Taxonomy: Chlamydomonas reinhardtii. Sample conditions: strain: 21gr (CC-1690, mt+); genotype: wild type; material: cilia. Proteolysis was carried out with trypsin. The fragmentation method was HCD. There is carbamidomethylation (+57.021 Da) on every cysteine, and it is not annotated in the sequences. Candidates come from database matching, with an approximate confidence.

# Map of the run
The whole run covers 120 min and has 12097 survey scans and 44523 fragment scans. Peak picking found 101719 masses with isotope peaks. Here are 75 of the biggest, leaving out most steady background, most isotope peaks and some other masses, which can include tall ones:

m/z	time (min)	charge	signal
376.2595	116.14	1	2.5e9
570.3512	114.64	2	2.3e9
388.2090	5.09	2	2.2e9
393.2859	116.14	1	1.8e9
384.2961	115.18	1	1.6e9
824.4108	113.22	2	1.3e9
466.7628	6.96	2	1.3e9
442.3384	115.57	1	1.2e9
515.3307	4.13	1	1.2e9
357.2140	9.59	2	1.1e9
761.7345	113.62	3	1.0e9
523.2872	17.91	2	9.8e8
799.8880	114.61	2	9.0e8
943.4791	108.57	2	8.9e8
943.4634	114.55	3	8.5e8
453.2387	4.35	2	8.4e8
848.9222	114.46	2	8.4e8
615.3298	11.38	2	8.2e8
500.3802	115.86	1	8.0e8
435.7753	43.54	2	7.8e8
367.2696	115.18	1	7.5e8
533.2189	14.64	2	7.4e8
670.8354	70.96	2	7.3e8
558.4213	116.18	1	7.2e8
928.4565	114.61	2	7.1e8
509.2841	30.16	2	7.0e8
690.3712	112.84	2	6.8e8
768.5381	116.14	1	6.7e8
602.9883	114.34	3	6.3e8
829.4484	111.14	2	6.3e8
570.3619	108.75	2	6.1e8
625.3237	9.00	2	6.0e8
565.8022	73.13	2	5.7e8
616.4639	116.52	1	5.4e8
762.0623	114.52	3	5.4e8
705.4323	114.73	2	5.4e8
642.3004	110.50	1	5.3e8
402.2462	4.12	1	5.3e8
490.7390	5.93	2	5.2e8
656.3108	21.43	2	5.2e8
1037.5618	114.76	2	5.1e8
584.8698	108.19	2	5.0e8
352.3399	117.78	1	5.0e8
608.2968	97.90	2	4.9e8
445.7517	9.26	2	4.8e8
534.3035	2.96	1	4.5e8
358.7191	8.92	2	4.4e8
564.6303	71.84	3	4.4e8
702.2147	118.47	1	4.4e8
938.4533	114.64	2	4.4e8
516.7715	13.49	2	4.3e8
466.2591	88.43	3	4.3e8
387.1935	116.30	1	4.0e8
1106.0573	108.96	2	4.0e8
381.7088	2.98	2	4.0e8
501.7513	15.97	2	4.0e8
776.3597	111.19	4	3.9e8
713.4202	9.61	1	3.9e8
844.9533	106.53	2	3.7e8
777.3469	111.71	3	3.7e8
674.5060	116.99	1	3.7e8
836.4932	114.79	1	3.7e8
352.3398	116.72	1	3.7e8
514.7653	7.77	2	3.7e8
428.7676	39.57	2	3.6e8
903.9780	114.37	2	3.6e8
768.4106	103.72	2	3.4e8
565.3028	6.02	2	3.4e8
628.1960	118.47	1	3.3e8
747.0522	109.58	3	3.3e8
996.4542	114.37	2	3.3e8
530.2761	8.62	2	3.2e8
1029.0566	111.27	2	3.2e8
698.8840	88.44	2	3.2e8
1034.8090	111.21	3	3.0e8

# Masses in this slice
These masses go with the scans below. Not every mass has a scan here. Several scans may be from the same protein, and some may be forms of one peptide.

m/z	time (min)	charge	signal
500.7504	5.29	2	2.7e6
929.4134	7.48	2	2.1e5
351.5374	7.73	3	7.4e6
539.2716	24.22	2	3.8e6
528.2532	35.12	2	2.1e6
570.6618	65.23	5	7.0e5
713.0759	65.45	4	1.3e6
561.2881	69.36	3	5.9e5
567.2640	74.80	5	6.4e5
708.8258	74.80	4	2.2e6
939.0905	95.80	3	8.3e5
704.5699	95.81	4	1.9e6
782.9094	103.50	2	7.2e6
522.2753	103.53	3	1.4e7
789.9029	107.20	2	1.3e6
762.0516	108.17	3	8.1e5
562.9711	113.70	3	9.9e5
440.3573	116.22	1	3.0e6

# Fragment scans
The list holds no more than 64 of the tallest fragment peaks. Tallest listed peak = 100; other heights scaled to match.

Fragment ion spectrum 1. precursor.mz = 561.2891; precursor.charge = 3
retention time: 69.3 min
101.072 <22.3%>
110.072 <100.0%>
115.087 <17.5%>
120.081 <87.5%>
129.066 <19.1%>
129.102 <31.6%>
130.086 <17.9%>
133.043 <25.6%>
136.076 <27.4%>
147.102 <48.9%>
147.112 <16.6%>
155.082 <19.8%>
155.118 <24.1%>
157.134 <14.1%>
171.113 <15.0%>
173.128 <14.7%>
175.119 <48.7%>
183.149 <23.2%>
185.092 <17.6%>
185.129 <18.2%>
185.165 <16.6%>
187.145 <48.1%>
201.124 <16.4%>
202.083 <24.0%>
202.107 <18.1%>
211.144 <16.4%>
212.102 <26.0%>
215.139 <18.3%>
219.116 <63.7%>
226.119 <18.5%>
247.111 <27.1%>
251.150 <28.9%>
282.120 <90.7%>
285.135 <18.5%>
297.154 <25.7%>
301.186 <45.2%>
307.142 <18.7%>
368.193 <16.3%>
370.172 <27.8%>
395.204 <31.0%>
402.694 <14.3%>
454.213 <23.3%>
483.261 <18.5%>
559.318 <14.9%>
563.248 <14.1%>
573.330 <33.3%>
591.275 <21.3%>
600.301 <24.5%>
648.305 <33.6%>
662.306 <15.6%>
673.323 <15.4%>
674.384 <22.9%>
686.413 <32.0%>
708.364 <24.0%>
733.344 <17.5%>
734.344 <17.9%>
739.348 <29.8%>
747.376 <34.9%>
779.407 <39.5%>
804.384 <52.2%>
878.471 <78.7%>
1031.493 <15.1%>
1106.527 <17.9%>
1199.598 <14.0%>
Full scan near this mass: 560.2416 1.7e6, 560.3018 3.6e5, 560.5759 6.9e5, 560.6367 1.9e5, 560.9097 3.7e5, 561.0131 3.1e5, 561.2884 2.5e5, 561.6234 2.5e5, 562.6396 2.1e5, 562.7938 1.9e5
Assigned peaks: imm H = 110.072, imm F = 120.081, b11 = 878.471, y7 = 804.384, b10 = 779.407, y1-H2O = 129.102, int(PSGGA) = 370.172, int(GAPA) = 297.154, imm C(cam) = 133.043, y12^2 = 600.301, int(SGG) = 202.083, b9 = 708.364, y3 = 454.213, a2 = 183.149, y4 = 591.275, y2 = 307.142, b6 = 483.261, int(GAP) = 226.119, y1-NH3 = 130.086, y6 = 733.344, y1 = 147.112, b2 = 211.144, y5 = 662.306, y10 = 1031.493, y7^2 = 402.694, y12 = 1199.598
Matches:
  LPSGGAPAGAVAAAHFCK	almost certain

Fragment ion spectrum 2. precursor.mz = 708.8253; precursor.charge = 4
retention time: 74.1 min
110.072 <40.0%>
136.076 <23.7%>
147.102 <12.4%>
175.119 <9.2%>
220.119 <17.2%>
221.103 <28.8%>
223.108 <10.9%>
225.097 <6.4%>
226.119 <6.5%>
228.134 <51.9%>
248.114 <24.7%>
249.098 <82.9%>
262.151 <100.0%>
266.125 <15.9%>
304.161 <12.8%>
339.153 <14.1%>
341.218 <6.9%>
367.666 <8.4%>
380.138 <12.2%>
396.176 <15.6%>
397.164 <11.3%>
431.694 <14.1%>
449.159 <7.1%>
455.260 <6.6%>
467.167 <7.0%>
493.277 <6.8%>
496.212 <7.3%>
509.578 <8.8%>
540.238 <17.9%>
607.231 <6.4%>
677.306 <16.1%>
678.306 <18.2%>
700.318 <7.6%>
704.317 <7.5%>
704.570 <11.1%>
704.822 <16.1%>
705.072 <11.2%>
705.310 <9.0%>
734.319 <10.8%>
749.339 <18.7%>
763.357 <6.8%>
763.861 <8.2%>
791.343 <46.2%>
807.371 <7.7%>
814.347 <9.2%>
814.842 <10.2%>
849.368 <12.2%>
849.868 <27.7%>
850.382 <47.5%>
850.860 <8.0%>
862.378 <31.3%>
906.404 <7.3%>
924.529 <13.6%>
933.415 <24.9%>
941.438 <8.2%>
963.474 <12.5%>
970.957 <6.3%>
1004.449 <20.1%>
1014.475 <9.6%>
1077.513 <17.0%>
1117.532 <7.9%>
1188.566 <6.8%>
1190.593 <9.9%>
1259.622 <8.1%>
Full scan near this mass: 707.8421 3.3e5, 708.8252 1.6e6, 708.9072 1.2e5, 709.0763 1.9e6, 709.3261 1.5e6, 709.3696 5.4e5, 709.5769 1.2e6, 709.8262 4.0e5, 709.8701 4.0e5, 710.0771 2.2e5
Assigned peaks: y2 = 262.151, b2-NH3 = 249.098, y7 = 791.343, imm H = 110.072, y8 = 862.378, b17-NH3^2 = 849.868, y9 = 933.415, b2-H2O = 248.114, imm Y = 136.076, y10 = 1004.449, y4 = 540.238, precursor-NH3^4 iso1 = 704.822, y5 = 677.306, b2 = 266.125, y7^2 = 396.176, y5^2 = 339.153, y8^2 = 431.694, b17-H2O^2 = 849.368, b3-NH3 = 380.138, b3 = 397.164, precursor-NH3^4 iso2 = 705.072, precursor-NH3^4 = 704.570, y6 = 734.319, b16-NH3^2 iso1 = 814.842, y21^2 = 1014.475, y1 = 175.119, b16-NH3^2 = 814.347, y6^2 = 367.666, y15^2 iso1 = 763.861, b19-H2O^2 = 941.438, y13 = 1259.622, y11 = 1117.532, b22^3 = 700.318, precursor-H2O^4 = 704.317, b18-NH3^2 = 906.404, b4-NH3 = 467.167, y12 = 1188.566, y15^2 = 763.357, int(SH) = 225.097, y20^2 = 970.957
Matches:
  QHMSASYSSGLASHEAALAAAGGHYDSR	almost certain

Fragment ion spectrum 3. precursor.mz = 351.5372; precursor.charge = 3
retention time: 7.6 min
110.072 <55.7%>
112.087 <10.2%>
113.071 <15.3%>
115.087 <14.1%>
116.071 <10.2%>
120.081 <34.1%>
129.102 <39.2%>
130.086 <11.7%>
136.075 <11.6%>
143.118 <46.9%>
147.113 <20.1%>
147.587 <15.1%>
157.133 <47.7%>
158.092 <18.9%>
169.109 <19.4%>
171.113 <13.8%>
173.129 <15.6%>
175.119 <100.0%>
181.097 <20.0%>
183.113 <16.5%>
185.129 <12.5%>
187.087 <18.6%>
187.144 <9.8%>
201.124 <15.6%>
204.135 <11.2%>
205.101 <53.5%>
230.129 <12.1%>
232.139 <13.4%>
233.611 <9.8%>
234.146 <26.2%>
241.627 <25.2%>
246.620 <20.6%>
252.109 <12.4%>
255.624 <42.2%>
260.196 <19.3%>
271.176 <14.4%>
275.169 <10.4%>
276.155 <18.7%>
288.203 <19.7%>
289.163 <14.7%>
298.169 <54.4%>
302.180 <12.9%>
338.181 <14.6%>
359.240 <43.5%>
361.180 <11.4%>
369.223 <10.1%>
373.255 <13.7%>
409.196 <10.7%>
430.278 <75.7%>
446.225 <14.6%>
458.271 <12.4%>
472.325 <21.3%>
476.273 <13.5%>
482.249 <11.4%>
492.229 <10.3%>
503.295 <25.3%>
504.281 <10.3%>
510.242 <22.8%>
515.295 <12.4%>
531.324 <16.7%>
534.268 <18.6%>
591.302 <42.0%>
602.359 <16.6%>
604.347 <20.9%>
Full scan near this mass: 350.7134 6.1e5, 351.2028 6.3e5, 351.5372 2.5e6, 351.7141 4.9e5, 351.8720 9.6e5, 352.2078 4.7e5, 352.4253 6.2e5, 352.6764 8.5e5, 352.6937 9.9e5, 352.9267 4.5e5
Assigned peaks: y1 = 175.119, y4 = 430.278, imm H = 110.072, b3^2 = 205.101, y3 = 359.240, b4^2 = 255.624, b4 = 510.242, b4-H2O^2 = 246.620, y2 = 288.203, y1-NH3 = 158.092, b2-H2O = 276.155, b2^2 = 147.587, y2-NH3 = 271.176, y8^2 = 458.271, a4 = 482.249, b3 = 409.196, b4-H2O = 492.229, imm R-NH3 = 112.087
Matches:
  HRDTLAAIR	almost certain

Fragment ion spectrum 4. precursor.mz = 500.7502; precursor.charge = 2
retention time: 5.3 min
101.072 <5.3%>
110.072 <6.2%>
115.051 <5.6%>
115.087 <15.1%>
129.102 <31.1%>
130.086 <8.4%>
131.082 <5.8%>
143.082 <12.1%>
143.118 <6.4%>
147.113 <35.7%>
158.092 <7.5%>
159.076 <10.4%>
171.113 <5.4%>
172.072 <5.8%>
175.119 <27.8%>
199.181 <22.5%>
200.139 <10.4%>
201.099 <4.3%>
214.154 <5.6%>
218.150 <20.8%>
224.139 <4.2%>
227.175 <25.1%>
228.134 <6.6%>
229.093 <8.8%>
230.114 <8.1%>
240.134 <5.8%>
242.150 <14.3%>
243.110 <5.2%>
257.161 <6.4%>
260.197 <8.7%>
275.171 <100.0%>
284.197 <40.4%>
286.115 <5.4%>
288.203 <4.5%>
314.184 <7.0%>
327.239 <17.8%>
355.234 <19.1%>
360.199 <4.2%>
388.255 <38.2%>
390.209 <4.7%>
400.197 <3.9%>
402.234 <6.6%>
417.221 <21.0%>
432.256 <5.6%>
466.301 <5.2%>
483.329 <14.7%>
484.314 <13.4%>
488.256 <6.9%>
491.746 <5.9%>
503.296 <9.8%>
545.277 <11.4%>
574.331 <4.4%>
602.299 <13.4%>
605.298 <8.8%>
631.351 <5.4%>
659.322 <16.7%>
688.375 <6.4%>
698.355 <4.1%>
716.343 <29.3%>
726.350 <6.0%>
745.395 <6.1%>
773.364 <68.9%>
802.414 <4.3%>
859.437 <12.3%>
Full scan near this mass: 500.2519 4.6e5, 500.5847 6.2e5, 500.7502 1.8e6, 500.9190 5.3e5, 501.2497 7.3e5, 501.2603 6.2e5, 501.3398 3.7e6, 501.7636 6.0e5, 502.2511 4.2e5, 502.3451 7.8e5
Assigned peaks: y11 = 773.364, y10 = 716.343, y1 = 175.119, y5 = 417.221, y9 = 659.322, y8 = 602.299, y7 = 545.277, a3 = 200.139, int(GGGG) = 229.093, y1-NH3 = 158.092, y6 = 488.256, b3 = 228.134, precursor-H2O^2 = 491.746, int(GGG) = 172.072, b2 = 115.051, int(GGGA) = 243.110, y4 = 360.199, y5-NH3 = 400.197
Matches:
  GGIGGGGGAGGAGR	almost certain

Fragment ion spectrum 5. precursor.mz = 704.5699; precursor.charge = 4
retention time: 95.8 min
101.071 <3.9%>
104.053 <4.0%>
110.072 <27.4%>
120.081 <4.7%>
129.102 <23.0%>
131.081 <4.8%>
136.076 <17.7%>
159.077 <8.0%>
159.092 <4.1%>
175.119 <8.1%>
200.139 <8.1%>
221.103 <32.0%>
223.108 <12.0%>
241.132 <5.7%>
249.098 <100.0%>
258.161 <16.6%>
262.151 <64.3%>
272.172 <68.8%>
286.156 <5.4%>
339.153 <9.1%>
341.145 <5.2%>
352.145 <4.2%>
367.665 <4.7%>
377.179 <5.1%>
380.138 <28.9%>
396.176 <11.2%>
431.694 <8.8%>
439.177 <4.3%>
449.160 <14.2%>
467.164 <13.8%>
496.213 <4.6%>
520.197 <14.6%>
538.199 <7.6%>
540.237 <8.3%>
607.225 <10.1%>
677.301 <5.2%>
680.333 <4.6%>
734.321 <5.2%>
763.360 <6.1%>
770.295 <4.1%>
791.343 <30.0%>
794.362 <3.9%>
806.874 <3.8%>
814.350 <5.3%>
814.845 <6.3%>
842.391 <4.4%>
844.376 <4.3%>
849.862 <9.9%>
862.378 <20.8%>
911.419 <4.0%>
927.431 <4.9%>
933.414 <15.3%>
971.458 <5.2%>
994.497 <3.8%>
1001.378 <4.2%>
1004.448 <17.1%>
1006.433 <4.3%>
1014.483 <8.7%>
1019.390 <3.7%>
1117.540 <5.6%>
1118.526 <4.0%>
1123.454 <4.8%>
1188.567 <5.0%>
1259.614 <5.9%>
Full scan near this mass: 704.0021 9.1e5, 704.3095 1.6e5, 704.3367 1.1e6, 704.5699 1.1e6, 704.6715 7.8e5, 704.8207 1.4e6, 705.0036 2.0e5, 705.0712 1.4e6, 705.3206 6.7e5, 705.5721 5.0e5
Against scan 2, this peptide measures about 17.02 Da lighter. The peaks in common include that scan's y8^2, y9, y10, y11, y12, y13, y15^2 and y21^2. Shifted by that mass: scan 2's b2 to 249.098, b3 to 380.138.
Assigned peaks: b2 = 249.098, y2 = 262.151, a2 = 221.103, y7 = 791.343, b3 = 380.138, imm H = 110.072, y8 = 862.378, imm Y = 136.076, y10 = 1004.448, y9 = 933.414, b5-H2O = 520.197, b4-H2O = 449.160, b4 = 467.164, y7^2 = 396.176, b6-H2O = 607.225, b17^2 = 849.862, y5^2 = 339.153, y8^2 = 431.694, y21^2 = 1014.483, y4 = 540.237, y1 = 175.119, int(SA) = 159.077, b16^2 iso1 = 814.845, y15^2 = 763.360, y13 = 1259.614, y11 = 1117.540, b16^2 = 814.350, y5 = 677.301, y6 = 734.321, y3 = 377.179, y12 = 1188.567, int(SA-CO) = 131.081, y6^2 = 367.665, y17^2 = 842.391, y8-H2O = 844.376, a4 = 439.177, a3 = 352.145, b10-H2O = 1001.378, b7-H2O = 770.295, imm M = 104.053, imm Q = 101.071, y16^2 = 806.874, b10 = 1019.390
Matches:
  (pyro)-QHMSASYSSGLASHEAALAAAGGHYDSR	almost certain

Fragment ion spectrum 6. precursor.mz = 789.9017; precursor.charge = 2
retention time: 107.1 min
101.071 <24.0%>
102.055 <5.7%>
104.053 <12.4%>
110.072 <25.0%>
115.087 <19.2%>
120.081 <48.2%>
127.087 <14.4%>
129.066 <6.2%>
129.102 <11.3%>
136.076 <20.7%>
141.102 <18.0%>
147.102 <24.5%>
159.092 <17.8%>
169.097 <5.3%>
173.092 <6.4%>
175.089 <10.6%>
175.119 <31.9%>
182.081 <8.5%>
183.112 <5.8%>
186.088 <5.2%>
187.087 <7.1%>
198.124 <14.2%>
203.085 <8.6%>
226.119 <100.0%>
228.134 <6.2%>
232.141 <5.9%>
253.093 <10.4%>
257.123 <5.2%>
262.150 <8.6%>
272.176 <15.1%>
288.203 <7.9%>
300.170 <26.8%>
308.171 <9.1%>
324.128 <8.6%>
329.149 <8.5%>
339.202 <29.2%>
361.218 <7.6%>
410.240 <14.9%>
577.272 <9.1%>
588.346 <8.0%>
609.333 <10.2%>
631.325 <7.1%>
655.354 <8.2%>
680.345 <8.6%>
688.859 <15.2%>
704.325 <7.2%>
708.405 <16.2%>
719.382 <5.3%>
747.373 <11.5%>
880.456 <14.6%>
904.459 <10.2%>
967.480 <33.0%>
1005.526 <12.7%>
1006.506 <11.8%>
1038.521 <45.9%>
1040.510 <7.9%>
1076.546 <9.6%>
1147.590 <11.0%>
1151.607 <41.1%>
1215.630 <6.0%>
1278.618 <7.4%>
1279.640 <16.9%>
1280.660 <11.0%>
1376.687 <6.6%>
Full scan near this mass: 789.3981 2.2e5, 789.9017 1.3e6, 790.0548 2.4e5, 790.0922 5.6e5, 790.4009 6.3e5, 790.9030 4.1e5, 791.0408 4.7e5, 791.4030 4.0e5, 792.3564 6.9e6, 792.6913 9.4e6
Assigned peaks: y10 = 1038.521, y11 = 1151.607, y9 = 967.480, y1 = 175.119, int(PQL) = 339.202, imm Q = 101.071, imm Y = 136.076, y6 = 708.405, y13^2 = 688.859, int(PQLA) = 410.240, y8 = 880.456, imm M = 104.053, a2 = 175.089, y5 = 609.333, y13-NH3^2 = 680.345, b2 = 203.085, y2 = 288.203, y12-H2O^2 = 631.325
Matches:
  AMPQLASGDVYGTLR	almost certain

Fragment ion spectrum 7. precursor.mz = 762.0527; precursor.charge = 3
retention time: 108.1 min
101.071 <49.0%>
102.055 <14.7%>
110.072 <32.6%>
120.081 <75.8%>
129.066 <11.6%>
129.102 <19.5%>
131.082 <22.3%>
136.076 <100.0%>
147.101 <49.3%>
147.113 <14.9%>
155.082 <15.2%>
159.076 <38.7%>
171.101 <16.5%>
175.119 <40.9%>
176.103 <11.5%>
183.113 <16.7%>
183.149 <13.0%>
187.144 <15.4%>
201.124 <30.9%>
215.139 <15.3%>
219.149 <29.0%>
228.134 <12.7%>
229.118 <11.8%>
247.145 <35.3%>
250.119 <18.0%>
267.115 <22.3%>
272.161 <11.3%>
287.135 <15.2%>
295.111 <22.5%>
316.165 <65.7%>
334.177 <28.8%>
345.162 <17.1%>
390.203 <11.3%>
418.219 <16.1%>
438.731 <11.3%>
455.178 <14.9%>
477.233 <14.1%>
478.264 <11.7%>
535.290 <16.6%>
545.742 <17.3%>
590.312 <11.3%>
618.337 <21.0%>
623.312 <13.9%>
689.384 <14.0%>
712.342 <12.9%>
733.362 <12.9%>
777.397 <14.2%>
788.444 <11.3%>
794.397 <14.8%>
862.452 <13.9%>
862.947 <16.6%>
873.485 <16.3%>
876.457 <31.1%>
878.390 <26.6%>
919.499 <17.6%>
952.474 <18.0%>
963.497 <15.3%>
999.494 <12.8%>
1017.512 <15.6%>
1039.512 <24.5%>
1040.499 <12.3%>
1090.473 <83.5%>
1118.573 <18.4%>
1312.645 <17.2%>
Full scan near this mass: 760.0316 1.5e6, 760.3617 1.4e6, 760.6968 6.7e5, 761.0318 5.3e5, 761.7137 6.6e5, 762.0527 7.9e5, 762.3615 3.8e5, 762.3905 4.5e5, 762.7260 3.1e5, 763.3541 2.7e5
Assigned peaks: imm Q = 101.071, y1 = 175.119, b2 = 159.076, imm H = 110.072, a2 = 131.082, y5 = 618.337, y10 = 1118.573, y12 = 1312.645, int(CLA) = 345.162, y16^2 iso1 = 862.947, y3 = 418.219, y9 = 1017.512, b3 = 287.135, y14^2 = 777.397, y16^2 = 862.452, y6 = 733.362, b7-H2O = 712.342, y9-H2O = 999.494
Matches:
  TGQCLAVLQGHTNAVDTVGWR isolated at M+1	almost certain

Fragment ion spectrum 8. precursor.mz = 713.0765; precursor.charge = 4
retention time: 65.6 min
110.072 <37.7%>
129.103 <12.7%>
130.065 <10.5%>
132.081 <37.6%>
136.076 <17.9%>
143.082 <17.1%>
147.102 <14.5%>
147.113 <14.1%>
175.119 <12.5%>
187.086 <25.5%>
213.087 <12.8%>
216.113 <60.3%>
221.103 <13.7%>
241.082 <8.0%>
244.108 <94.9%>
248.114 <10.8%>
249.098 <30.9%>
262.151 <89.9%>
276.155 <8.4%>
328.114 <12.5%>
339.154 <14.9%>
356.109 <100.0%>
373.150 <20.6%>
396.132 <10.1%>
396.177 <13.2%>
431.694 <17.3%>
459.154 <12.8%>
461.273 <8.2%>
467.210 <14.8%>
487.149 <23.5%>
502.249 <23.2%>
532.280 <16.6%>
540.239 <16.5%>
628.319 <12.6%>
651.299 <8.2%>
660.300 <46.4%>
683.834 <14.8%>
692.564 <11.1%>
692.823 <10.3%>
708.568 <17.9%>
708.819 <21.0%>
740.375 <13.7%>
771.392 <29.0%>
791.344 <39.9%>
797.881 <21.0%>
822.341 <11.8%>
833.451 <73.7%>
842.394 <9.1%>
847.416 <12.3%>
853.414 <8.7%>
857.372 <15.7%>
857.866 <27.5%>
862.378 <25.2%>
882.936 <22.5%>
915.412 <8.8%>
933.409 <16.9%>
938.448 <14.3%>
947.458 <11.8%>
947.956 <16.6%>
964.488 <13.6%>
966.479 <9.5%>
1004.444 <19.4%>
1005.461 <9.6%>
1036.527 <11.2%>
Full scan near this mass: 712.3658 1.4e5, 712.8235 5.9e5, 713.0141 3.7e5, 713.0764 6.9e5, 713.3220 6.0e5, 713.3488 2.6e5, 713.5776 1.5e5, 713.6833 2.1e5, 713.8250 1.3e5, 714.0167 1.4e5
Assigned peaks: y2 = 262.151, y7 = 791.344, imm H = 110.072, b2-NH3 = 249.098, b17-NH3^2 = 857.866, y8 = 862.378, precursor-NH3^4 iso1 = 708.819, y16-H2O^2 = 797.881, y10 = 1004.444, precursor-NH3^4 = 708.568, imm Y = 136.076, y8^2 = 431.694, y9 = 933.409, y4 = 540.239, b17-H2O^2 = 857.372, y5^2 = 339.154, y9^2 = 467.210, y7^2 = 396.177, y1 = 175.119, b16-NH3^2 = 822.341, b2-H2O = 248.114, b3-NH3 = 396.132, y21-H2O^2 = 1005.461, y17^2 = 842.394, y9-H2O = 915.412
Matches:
  QHM(ox)SASYSSGLASHEAALAAAGGHYDSR isolated at M+1	highly likely

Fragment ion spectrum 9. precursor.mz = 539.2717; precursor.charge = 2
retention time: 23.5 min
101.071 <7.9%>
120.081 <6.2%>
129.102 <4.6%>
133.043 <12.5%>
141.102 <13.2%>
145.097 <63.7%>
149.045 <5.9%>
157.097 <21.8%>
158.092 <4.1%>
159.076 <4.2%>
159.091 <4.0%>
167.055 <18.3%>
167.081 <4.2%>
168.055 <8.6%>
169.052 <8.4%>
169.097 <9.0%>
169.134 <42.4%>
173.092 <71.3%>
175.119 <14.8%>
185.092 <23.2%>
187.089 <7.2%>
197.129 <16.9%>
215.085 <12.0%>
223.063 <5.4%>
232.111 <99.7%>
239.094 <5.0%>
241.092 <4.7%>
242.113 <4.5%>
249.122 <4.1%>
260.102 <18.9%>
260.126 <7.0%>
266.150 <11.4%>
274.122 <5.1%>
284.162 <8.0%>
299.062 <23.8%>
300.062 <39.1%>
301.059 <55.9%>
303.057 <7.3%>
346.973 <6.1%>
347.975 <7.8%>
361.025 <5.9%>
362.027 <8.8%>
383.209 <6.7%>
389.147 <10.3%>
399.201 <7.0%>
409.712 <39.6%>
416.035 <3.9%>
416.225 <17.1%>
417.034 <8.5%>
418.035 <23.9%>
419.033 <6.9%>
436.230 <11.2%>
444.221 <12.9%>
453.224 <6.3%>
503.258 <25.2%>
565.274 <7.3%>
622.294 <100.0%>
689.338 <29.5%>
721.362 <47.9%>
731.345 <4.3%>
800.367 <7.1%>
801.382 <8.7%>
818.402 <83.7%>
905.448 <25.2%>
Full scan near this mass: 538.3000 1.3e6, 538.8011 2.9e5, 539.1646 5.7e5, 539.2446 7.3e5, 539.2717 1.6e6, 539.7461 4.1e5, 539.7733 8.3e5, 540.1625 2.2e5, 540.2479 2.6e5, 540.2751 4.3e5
Assigned peaks: none made
Matches: no peptide assigned

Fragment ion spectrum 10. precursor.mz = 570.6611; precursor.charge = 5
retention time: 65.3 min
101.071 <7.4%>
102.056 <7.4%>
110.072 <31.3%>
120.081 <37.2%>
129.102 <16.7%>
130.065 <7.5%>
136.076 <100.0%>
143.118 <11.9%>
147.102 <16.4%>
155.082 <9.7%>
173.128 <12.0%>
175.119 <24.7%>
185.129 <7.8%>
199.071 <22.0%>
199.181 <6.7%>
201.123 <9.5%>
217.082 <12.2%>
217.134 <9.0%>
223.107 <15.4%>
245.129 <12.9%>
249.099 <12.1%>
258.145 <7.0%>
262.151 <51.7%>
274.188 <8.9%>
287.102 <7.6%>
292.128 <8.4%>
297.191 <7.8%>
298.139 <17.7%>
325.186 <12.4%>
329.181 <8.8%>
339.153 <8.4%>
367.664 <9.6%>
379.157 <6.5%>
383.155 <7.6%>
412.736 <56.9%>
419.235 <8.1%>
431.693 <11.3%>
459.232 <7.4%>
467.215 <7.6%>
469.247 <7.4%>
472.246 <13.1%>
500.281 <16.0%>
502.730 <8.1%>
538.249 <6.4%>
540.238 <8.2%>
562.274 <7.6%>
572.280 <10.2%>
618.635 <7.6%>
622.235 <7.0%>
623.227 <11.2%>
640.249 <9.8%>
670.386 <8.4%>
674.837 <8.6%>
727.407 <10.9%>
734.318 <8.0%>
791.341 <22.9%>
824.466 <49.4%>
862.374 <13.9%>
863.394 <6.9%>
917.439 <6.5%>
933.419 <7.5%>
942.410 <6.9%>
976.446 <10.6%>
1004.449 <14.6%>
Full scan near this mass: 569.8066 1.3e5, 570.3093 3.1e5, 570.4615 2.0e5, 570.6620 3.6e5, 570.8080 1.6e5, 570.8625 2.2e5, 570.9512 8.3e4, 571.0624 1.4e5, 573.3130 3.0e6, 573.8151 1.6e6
Assigned peaks: imm Y = 136.076, y2 = 262.151, imm H = 110.072, y1 = 175.119, y7 = 791.341, y10 = 1004.449, y8 = 862.374, y2-NH3 = 245.129, b2-NH3 = 249.099, y8^2 = 431.693, b6-H2O = 640.249, y6^2 = 367.664, int(SGLA) = 329.181, y5^2 = 339.153, y4 = 540.238, y10^2 = 502.730, y6 = 734.318, int(LA) = 185.129, y9^2 = 467.215, y19^3 = 618.635, y9 = 933.419, a1 = 101.071, imm E = 102.056, int(SGL) = 258.145, y16^3 = 538.249
Matches:
  QHM(ox)SASYSSGLASHEAALAAAGGHYDSR isolated at M+1	highly likely

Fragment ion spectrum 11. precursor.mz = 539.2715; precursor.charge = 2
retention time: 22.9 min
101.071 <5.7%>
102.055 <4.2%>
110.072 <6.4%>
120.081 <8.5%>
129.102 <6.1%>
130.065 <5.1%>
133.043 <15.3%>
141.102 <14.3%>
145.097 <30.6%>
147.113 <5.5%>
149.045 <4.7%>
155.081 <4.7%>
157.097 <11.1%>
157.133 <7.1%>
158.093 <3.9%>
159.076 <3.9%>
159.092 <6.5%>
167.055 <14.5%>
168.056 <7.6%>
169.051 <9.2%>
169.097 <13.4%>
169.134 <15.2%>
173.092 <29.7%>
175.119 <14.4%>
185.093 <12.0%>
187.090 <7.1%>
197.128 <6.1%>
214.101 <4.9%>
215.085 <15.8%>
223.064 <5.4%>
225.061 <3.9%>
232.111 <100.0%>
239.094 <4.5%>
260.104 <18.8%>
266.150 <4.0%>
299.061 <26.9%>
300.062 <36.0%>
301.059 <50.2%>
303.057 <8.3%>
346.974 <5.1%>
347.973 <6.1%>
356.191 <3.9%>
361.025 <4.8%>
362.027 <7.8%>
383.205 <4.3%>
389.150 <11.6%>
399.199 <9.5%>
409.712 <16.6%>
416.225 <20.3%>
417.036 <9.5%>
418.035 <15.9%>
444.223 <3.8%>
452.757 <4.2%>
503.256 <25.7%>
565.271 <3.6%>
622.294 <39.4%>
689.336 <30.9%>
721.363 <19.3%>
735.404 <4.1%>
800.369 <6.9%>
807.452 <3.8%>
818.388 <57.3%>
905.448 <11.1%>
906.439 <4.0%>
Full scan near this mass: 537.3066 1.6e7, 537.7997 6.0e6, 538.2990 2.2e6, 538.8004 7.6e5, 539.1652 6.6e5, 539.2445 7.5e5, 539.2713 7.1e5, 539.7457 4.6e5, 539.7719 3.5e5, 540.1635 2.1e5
Assigned peaks: none made
Matches: unknown

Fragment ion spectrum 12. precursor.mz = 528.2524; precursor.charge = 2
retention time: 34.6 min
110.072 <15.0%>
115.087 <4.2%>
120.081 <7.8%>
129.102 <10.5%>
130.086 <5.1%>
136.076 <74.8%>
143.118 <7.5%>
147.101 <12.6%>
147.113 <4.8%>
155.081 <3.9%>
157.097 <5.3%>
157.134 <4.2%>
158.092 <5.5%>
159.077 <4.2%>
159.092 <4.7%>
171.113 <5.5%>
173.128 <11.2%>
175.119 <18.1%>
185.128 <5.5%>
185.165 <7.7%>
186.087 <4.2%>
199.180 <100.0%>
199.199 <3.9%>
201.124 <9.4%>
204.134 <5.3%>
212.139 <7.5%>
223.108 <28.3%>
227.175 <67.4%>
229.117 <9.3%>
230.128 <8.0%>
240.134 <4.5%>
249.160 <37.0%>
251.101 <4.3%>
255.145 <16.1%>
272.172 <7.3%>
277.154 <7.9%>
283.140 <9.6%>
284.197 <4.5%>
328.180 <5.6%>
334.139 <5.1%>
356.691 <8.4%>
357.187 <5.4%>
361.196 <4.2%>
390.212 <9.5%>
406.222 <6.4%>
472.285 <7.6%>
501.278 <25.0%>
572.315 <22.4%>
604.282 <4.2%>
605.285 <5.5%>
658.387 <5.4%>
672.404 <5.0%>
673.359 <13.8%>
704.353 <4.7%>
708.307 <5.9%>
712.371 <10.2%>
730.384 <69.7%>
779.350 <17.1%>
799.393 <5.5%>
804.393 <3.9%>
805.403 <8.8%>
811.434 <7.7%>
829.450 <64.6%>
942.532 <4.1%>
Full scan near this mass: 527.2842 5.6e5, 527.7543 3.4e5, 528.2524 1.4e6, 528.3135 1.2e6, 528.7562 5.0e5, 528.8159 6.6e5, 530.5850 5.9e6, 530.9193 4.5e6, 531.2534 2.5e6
Assigned peaks: imm Y = 136.076, a2 = 249.160, y7 = 779.350, y1-H2O = 129.102, y3 = 390.212, b2 = 277.154, y6 = 708.307, y2 = 204.134, y1-NH3 = 130.086, y1 = 147.113, imm W = 159.092
Matches:
  YLACGTWGK	almost certain
Likely interfering peptide: LLVGTAGTAPR (2+, m/z 528.31): y1 = 175.119, b2 = 227.175, y2 = 272.172, y5 = 501.278, y6 = 572.315, y7 = 673.359, y8 = 730.384, y9 = 829.450, y10 = 942.532

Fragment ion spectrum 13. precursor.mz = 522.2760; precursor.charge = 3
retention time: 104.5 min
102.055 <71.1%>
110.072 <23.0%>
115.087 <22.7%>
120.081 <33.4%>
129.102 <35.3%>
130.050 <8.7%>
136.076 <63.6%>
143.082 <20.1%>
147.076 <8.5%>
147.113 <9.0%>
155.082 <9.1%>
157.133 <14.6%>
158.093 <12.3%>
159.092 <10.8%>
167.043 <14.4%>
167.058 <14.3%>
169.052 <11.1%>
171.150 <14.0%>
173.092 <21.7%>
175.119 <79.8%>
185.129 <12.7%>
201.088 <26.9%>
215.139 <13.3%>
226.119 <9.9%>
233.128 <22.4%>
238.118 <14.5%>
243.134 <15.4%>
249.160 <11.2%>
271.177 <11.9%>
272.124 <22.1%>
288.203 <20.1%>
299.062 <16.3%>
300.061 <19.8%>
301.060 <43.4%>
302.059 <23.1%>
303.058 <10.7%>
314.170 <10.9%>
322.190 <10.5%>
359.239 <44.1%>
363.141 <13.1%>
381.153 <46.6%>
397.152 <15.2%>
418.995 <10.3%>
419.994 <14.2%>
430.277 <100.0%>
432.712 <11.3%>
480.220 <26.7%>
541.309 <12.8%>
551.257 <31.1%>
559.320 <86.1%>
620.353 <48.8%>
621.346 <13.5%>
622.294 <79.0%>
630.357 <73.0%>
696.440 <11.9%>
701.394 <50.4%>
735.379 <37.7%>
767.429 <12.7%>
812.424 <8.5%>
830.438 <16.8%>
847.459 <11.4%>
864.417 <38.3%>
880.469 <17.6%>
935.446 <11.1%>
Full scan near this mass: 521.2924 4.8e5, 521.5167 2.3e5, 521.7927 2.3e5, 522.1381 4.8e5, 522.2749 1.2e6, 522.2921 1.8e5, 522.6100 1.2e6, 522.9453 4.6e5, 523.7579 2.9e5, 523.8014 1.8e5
Assigned peaks: y4 = 430.277, y5 = 559.320, y1 = 175.119, b6 = 622.294, y6 = 630.357, imm E = 102.055, y7 = 701.394, b3 = 381.153, y3 = 359.239, b8 = 864.417, b7 = 735.379, b5 = 551.257, int(EA) = 201.088, b4 = 480.220, imm H = 110.072, int(AA-CO) = 115.087, int(EAA) = 272.124, int(EA-CO) = 173.092, int(AA) = 143.082, y2 = 288.203, y8 = 830.438, int(LE) = 243.134, int(AL-CO) = 157.133, int(LE-CO) = 215.139, b3-H2O = 363.141, y5-H2O = 541.309, int(AL) = 185.129, y1-NH3 = 158.093, y2-NH3 = 271.177, b8^2 = 432.712, int(ALE) = 314.170, y8-H2O = 812.424
Matches:
  NEHVAALEAAEAALR	almost certain

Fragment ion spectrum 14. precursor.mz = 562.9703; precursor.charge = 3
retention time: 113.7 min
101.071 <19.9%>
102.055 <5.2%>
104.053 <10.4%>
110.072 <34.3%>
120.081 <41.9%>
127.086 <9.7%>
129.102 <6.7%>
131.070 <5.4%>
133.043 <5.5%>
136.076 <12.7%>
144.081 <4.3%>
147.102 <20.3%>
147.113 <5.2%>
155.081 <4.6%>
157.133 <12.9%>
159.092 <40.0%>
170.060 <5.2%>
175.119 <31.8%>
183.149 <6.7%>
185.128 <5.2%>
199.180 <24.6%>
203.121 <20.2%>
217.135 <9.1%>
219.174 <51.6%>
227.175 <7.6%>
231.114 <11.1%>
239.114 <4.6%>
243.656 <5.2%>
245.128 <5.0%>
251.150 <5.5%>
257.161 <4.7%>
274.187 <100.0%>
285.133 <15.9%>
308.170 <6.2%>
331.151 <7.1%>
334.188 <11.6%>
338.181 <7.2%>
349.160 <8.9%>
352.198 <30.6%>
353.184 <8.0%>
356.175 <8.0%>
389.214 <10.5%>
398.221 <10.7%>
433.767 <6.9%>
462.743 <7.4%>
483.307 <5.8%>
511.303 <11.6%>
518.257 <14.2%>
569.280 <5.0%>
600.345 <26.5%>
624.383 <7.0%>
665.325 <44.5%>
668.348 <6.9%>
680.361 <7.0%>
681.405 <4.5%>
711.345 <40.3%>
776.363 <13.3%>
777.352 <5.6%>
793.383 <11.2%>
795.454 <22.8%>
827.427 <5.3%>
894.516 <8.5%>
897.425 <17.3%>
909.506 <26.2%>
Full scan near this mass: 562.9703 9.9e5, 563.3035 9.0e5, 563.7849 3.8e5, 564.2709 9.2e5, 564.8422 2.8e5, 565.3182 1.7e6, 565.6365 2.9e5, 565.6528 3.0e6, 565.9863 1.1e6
Assigned peaks: y2 = 274.187, y5 = 665.325, imm F = 120.081, imm H = 110.072, y1 = 175.119, a2 = 199.180, b7 = 795.454, imm Q = 101.071, int(FH) = 285.133, y4 = 518.257, y6-NH3 = 776.363, b4 = 511.303, y6 = 793.383, int(LFH) = 398.221, y3 = 389.214, b8 = 894.516, b2 = 227.175, b5 = 624.383, int(HIG) = 308.170, a4 = 483.307, int(HI) = 251.150, imm E = 102.055, y2-NH3 = 257.161, b6 = 681.405
Matches:
  LLFHIGNVQFEDVR	almost certain

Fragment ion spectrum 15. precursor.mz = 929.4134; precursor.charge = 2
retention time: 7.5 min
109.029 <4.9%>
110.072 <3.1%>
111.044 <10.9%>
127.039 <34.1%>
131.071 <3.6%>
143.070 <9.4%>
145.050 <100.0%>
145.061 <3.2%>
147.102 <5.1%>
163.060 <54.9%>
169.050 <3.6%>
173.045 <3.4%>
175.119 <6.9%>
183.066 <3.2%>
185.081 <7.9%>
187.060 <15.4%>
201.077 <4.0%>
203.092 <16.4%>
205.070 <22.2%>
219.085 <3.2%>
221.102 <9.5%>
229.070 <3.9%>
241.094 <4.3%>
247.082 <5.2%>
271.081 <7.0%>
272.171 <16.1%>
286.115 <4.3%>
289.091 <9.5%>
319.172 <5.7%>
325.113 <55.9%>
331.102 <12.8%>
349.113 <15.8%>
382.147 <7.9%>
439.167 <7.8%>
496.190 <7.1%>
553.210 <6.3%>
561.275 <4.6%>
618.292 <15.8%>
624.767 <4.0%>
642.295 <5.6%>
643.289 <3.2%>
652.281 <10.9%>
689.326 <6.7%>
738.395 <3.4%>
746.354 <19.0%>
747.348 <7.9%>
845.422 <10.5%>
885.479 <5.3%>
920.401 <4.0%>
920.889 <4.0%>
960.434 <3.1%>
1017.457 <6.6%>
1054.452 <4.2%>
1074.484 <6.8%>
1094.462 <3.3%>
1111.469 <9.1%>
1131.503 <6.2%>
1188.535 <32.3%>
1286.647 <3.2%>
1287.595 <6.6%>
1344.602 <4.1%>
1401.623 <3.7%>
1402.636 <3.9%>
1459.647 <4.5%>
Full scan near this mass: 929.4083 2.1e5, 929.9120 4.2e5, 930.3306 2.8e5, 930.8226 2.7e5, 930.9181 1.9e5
Assigned peaks: y16 = 1188.535, y10 = 746.354, y8 = 618.292, b11-H2O = 652.281, y11 = 845.422, b7-H2O = 382.147, b8-H2O = 439.167, b9-H2O = 496.190, y1 = 175.119, y14 = 1074.484, y9 = 689.326, y13 = 1017.457, y17 = 1287.595, b10-H2O = 553.210, y15 = 1131.503, y3 = 319.172, y7 = 561.275, b5 = 286.115, y18 = 1344.602, precursor-H2O^2 = 920.401, precursor-NH3^2 = 920.889, y19 iso1 = 1402.636, y19 = 1401.623, b17-H2O = 1094.462, y12 = 960.434
Matches:
  GGGGGGGGGGVGGGGDVGAGGGGAGSR	almost certain

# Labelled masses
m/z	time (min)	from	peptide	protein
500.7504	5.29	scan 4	GGIGGGGGAGGAGR	Uncharacterized protein (A0A2K3DBU0)
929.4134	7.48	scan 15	GGGGGGGGGGVGGGGDVGAGGGGAGSR	Uncharacterized protein (A0A2K3DBU0)
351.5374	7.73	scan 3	HRDTLAAIR	Uncharacterized protein (A8IVW2)
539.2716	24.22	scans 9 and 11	no label	-
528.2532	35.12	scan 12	YLACGTWGK	Uncharacterized protein (A0A2K3DBU0)
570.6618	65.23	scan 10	QHM(ox)SASYSSGLASHEAALAAAGGHYDSR isolated at M+1	Uncharacterized protein (A8IVW2)
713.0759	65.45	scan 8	QHM(ox)SASYSSGLASHEAALAAAGGHYDSR isolated at M+1	Uncharacterized protein (A8IVW2)
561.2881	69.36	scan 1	LPSGGAPAGAVAAAHFCK	Uncharacterized protein (A0A2K3DBU0)
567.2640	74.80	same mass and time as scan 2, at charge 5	QHMSASYSSGLASHEAALAAAGGHYDSR	Uncharacterized protein (A8IVW2)
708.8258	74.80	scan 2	QHMSASYSSGLASHEAALAAAGGHYDSR	Uncharacterized protein (A8IVW2)
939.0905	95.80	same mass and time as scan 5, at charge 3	(pyro)-QHMSASYSSGLASHEAALAAAGGHYDSR	Uncharacterized protein (A8IVW2)
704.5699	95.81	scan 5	(pyro)-QHMSASYSSGLASHEAALAAAGGHYDSR	Uncharacterized protein (A8IVW2)
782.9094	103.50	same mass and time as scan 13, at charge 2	NEHVAALEAAEAALR	Uncharacterized protein (A8IVW2)
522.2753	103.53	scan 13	NEHVAALEAAEAALR	Uncharacterized protein (A8IVW2)
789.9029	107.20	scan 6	AMPQLASGDVYGTLR	Uncharacterized protein (A0A2K3DBU0)
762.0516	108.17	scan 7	TGQCLAVLQGHTNAVDTVGWR isolated at M+1	Uncharacterized protein (A0A2K3DBU0)
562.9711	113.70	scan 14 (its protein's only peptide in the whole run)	LLFHIGNVQFEDVR	Uncharacterized protein (A8JBA7) (rests on one peptide)
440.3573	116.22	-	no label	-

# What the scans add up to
- Scans 1, 4, 6, 7, 12 and 15: 6 peptides of Uncharacterized protein (CHLRE_10g460100v5, A0A2K3DBU0). These scans cover residues 438-455, 1109-1122, 1454-1480, 1484-1498, 1743-1763 and 2054-2062 of its 2206 residues.
- Scans 2, 3, 5, 8, 10 and 13: 3 peptides of Uncharacterized protein (CHLRE_12g531800v5, A8IVW2). These scans cover residues 384-398, 409-436 and 452-460 of its 507 residues.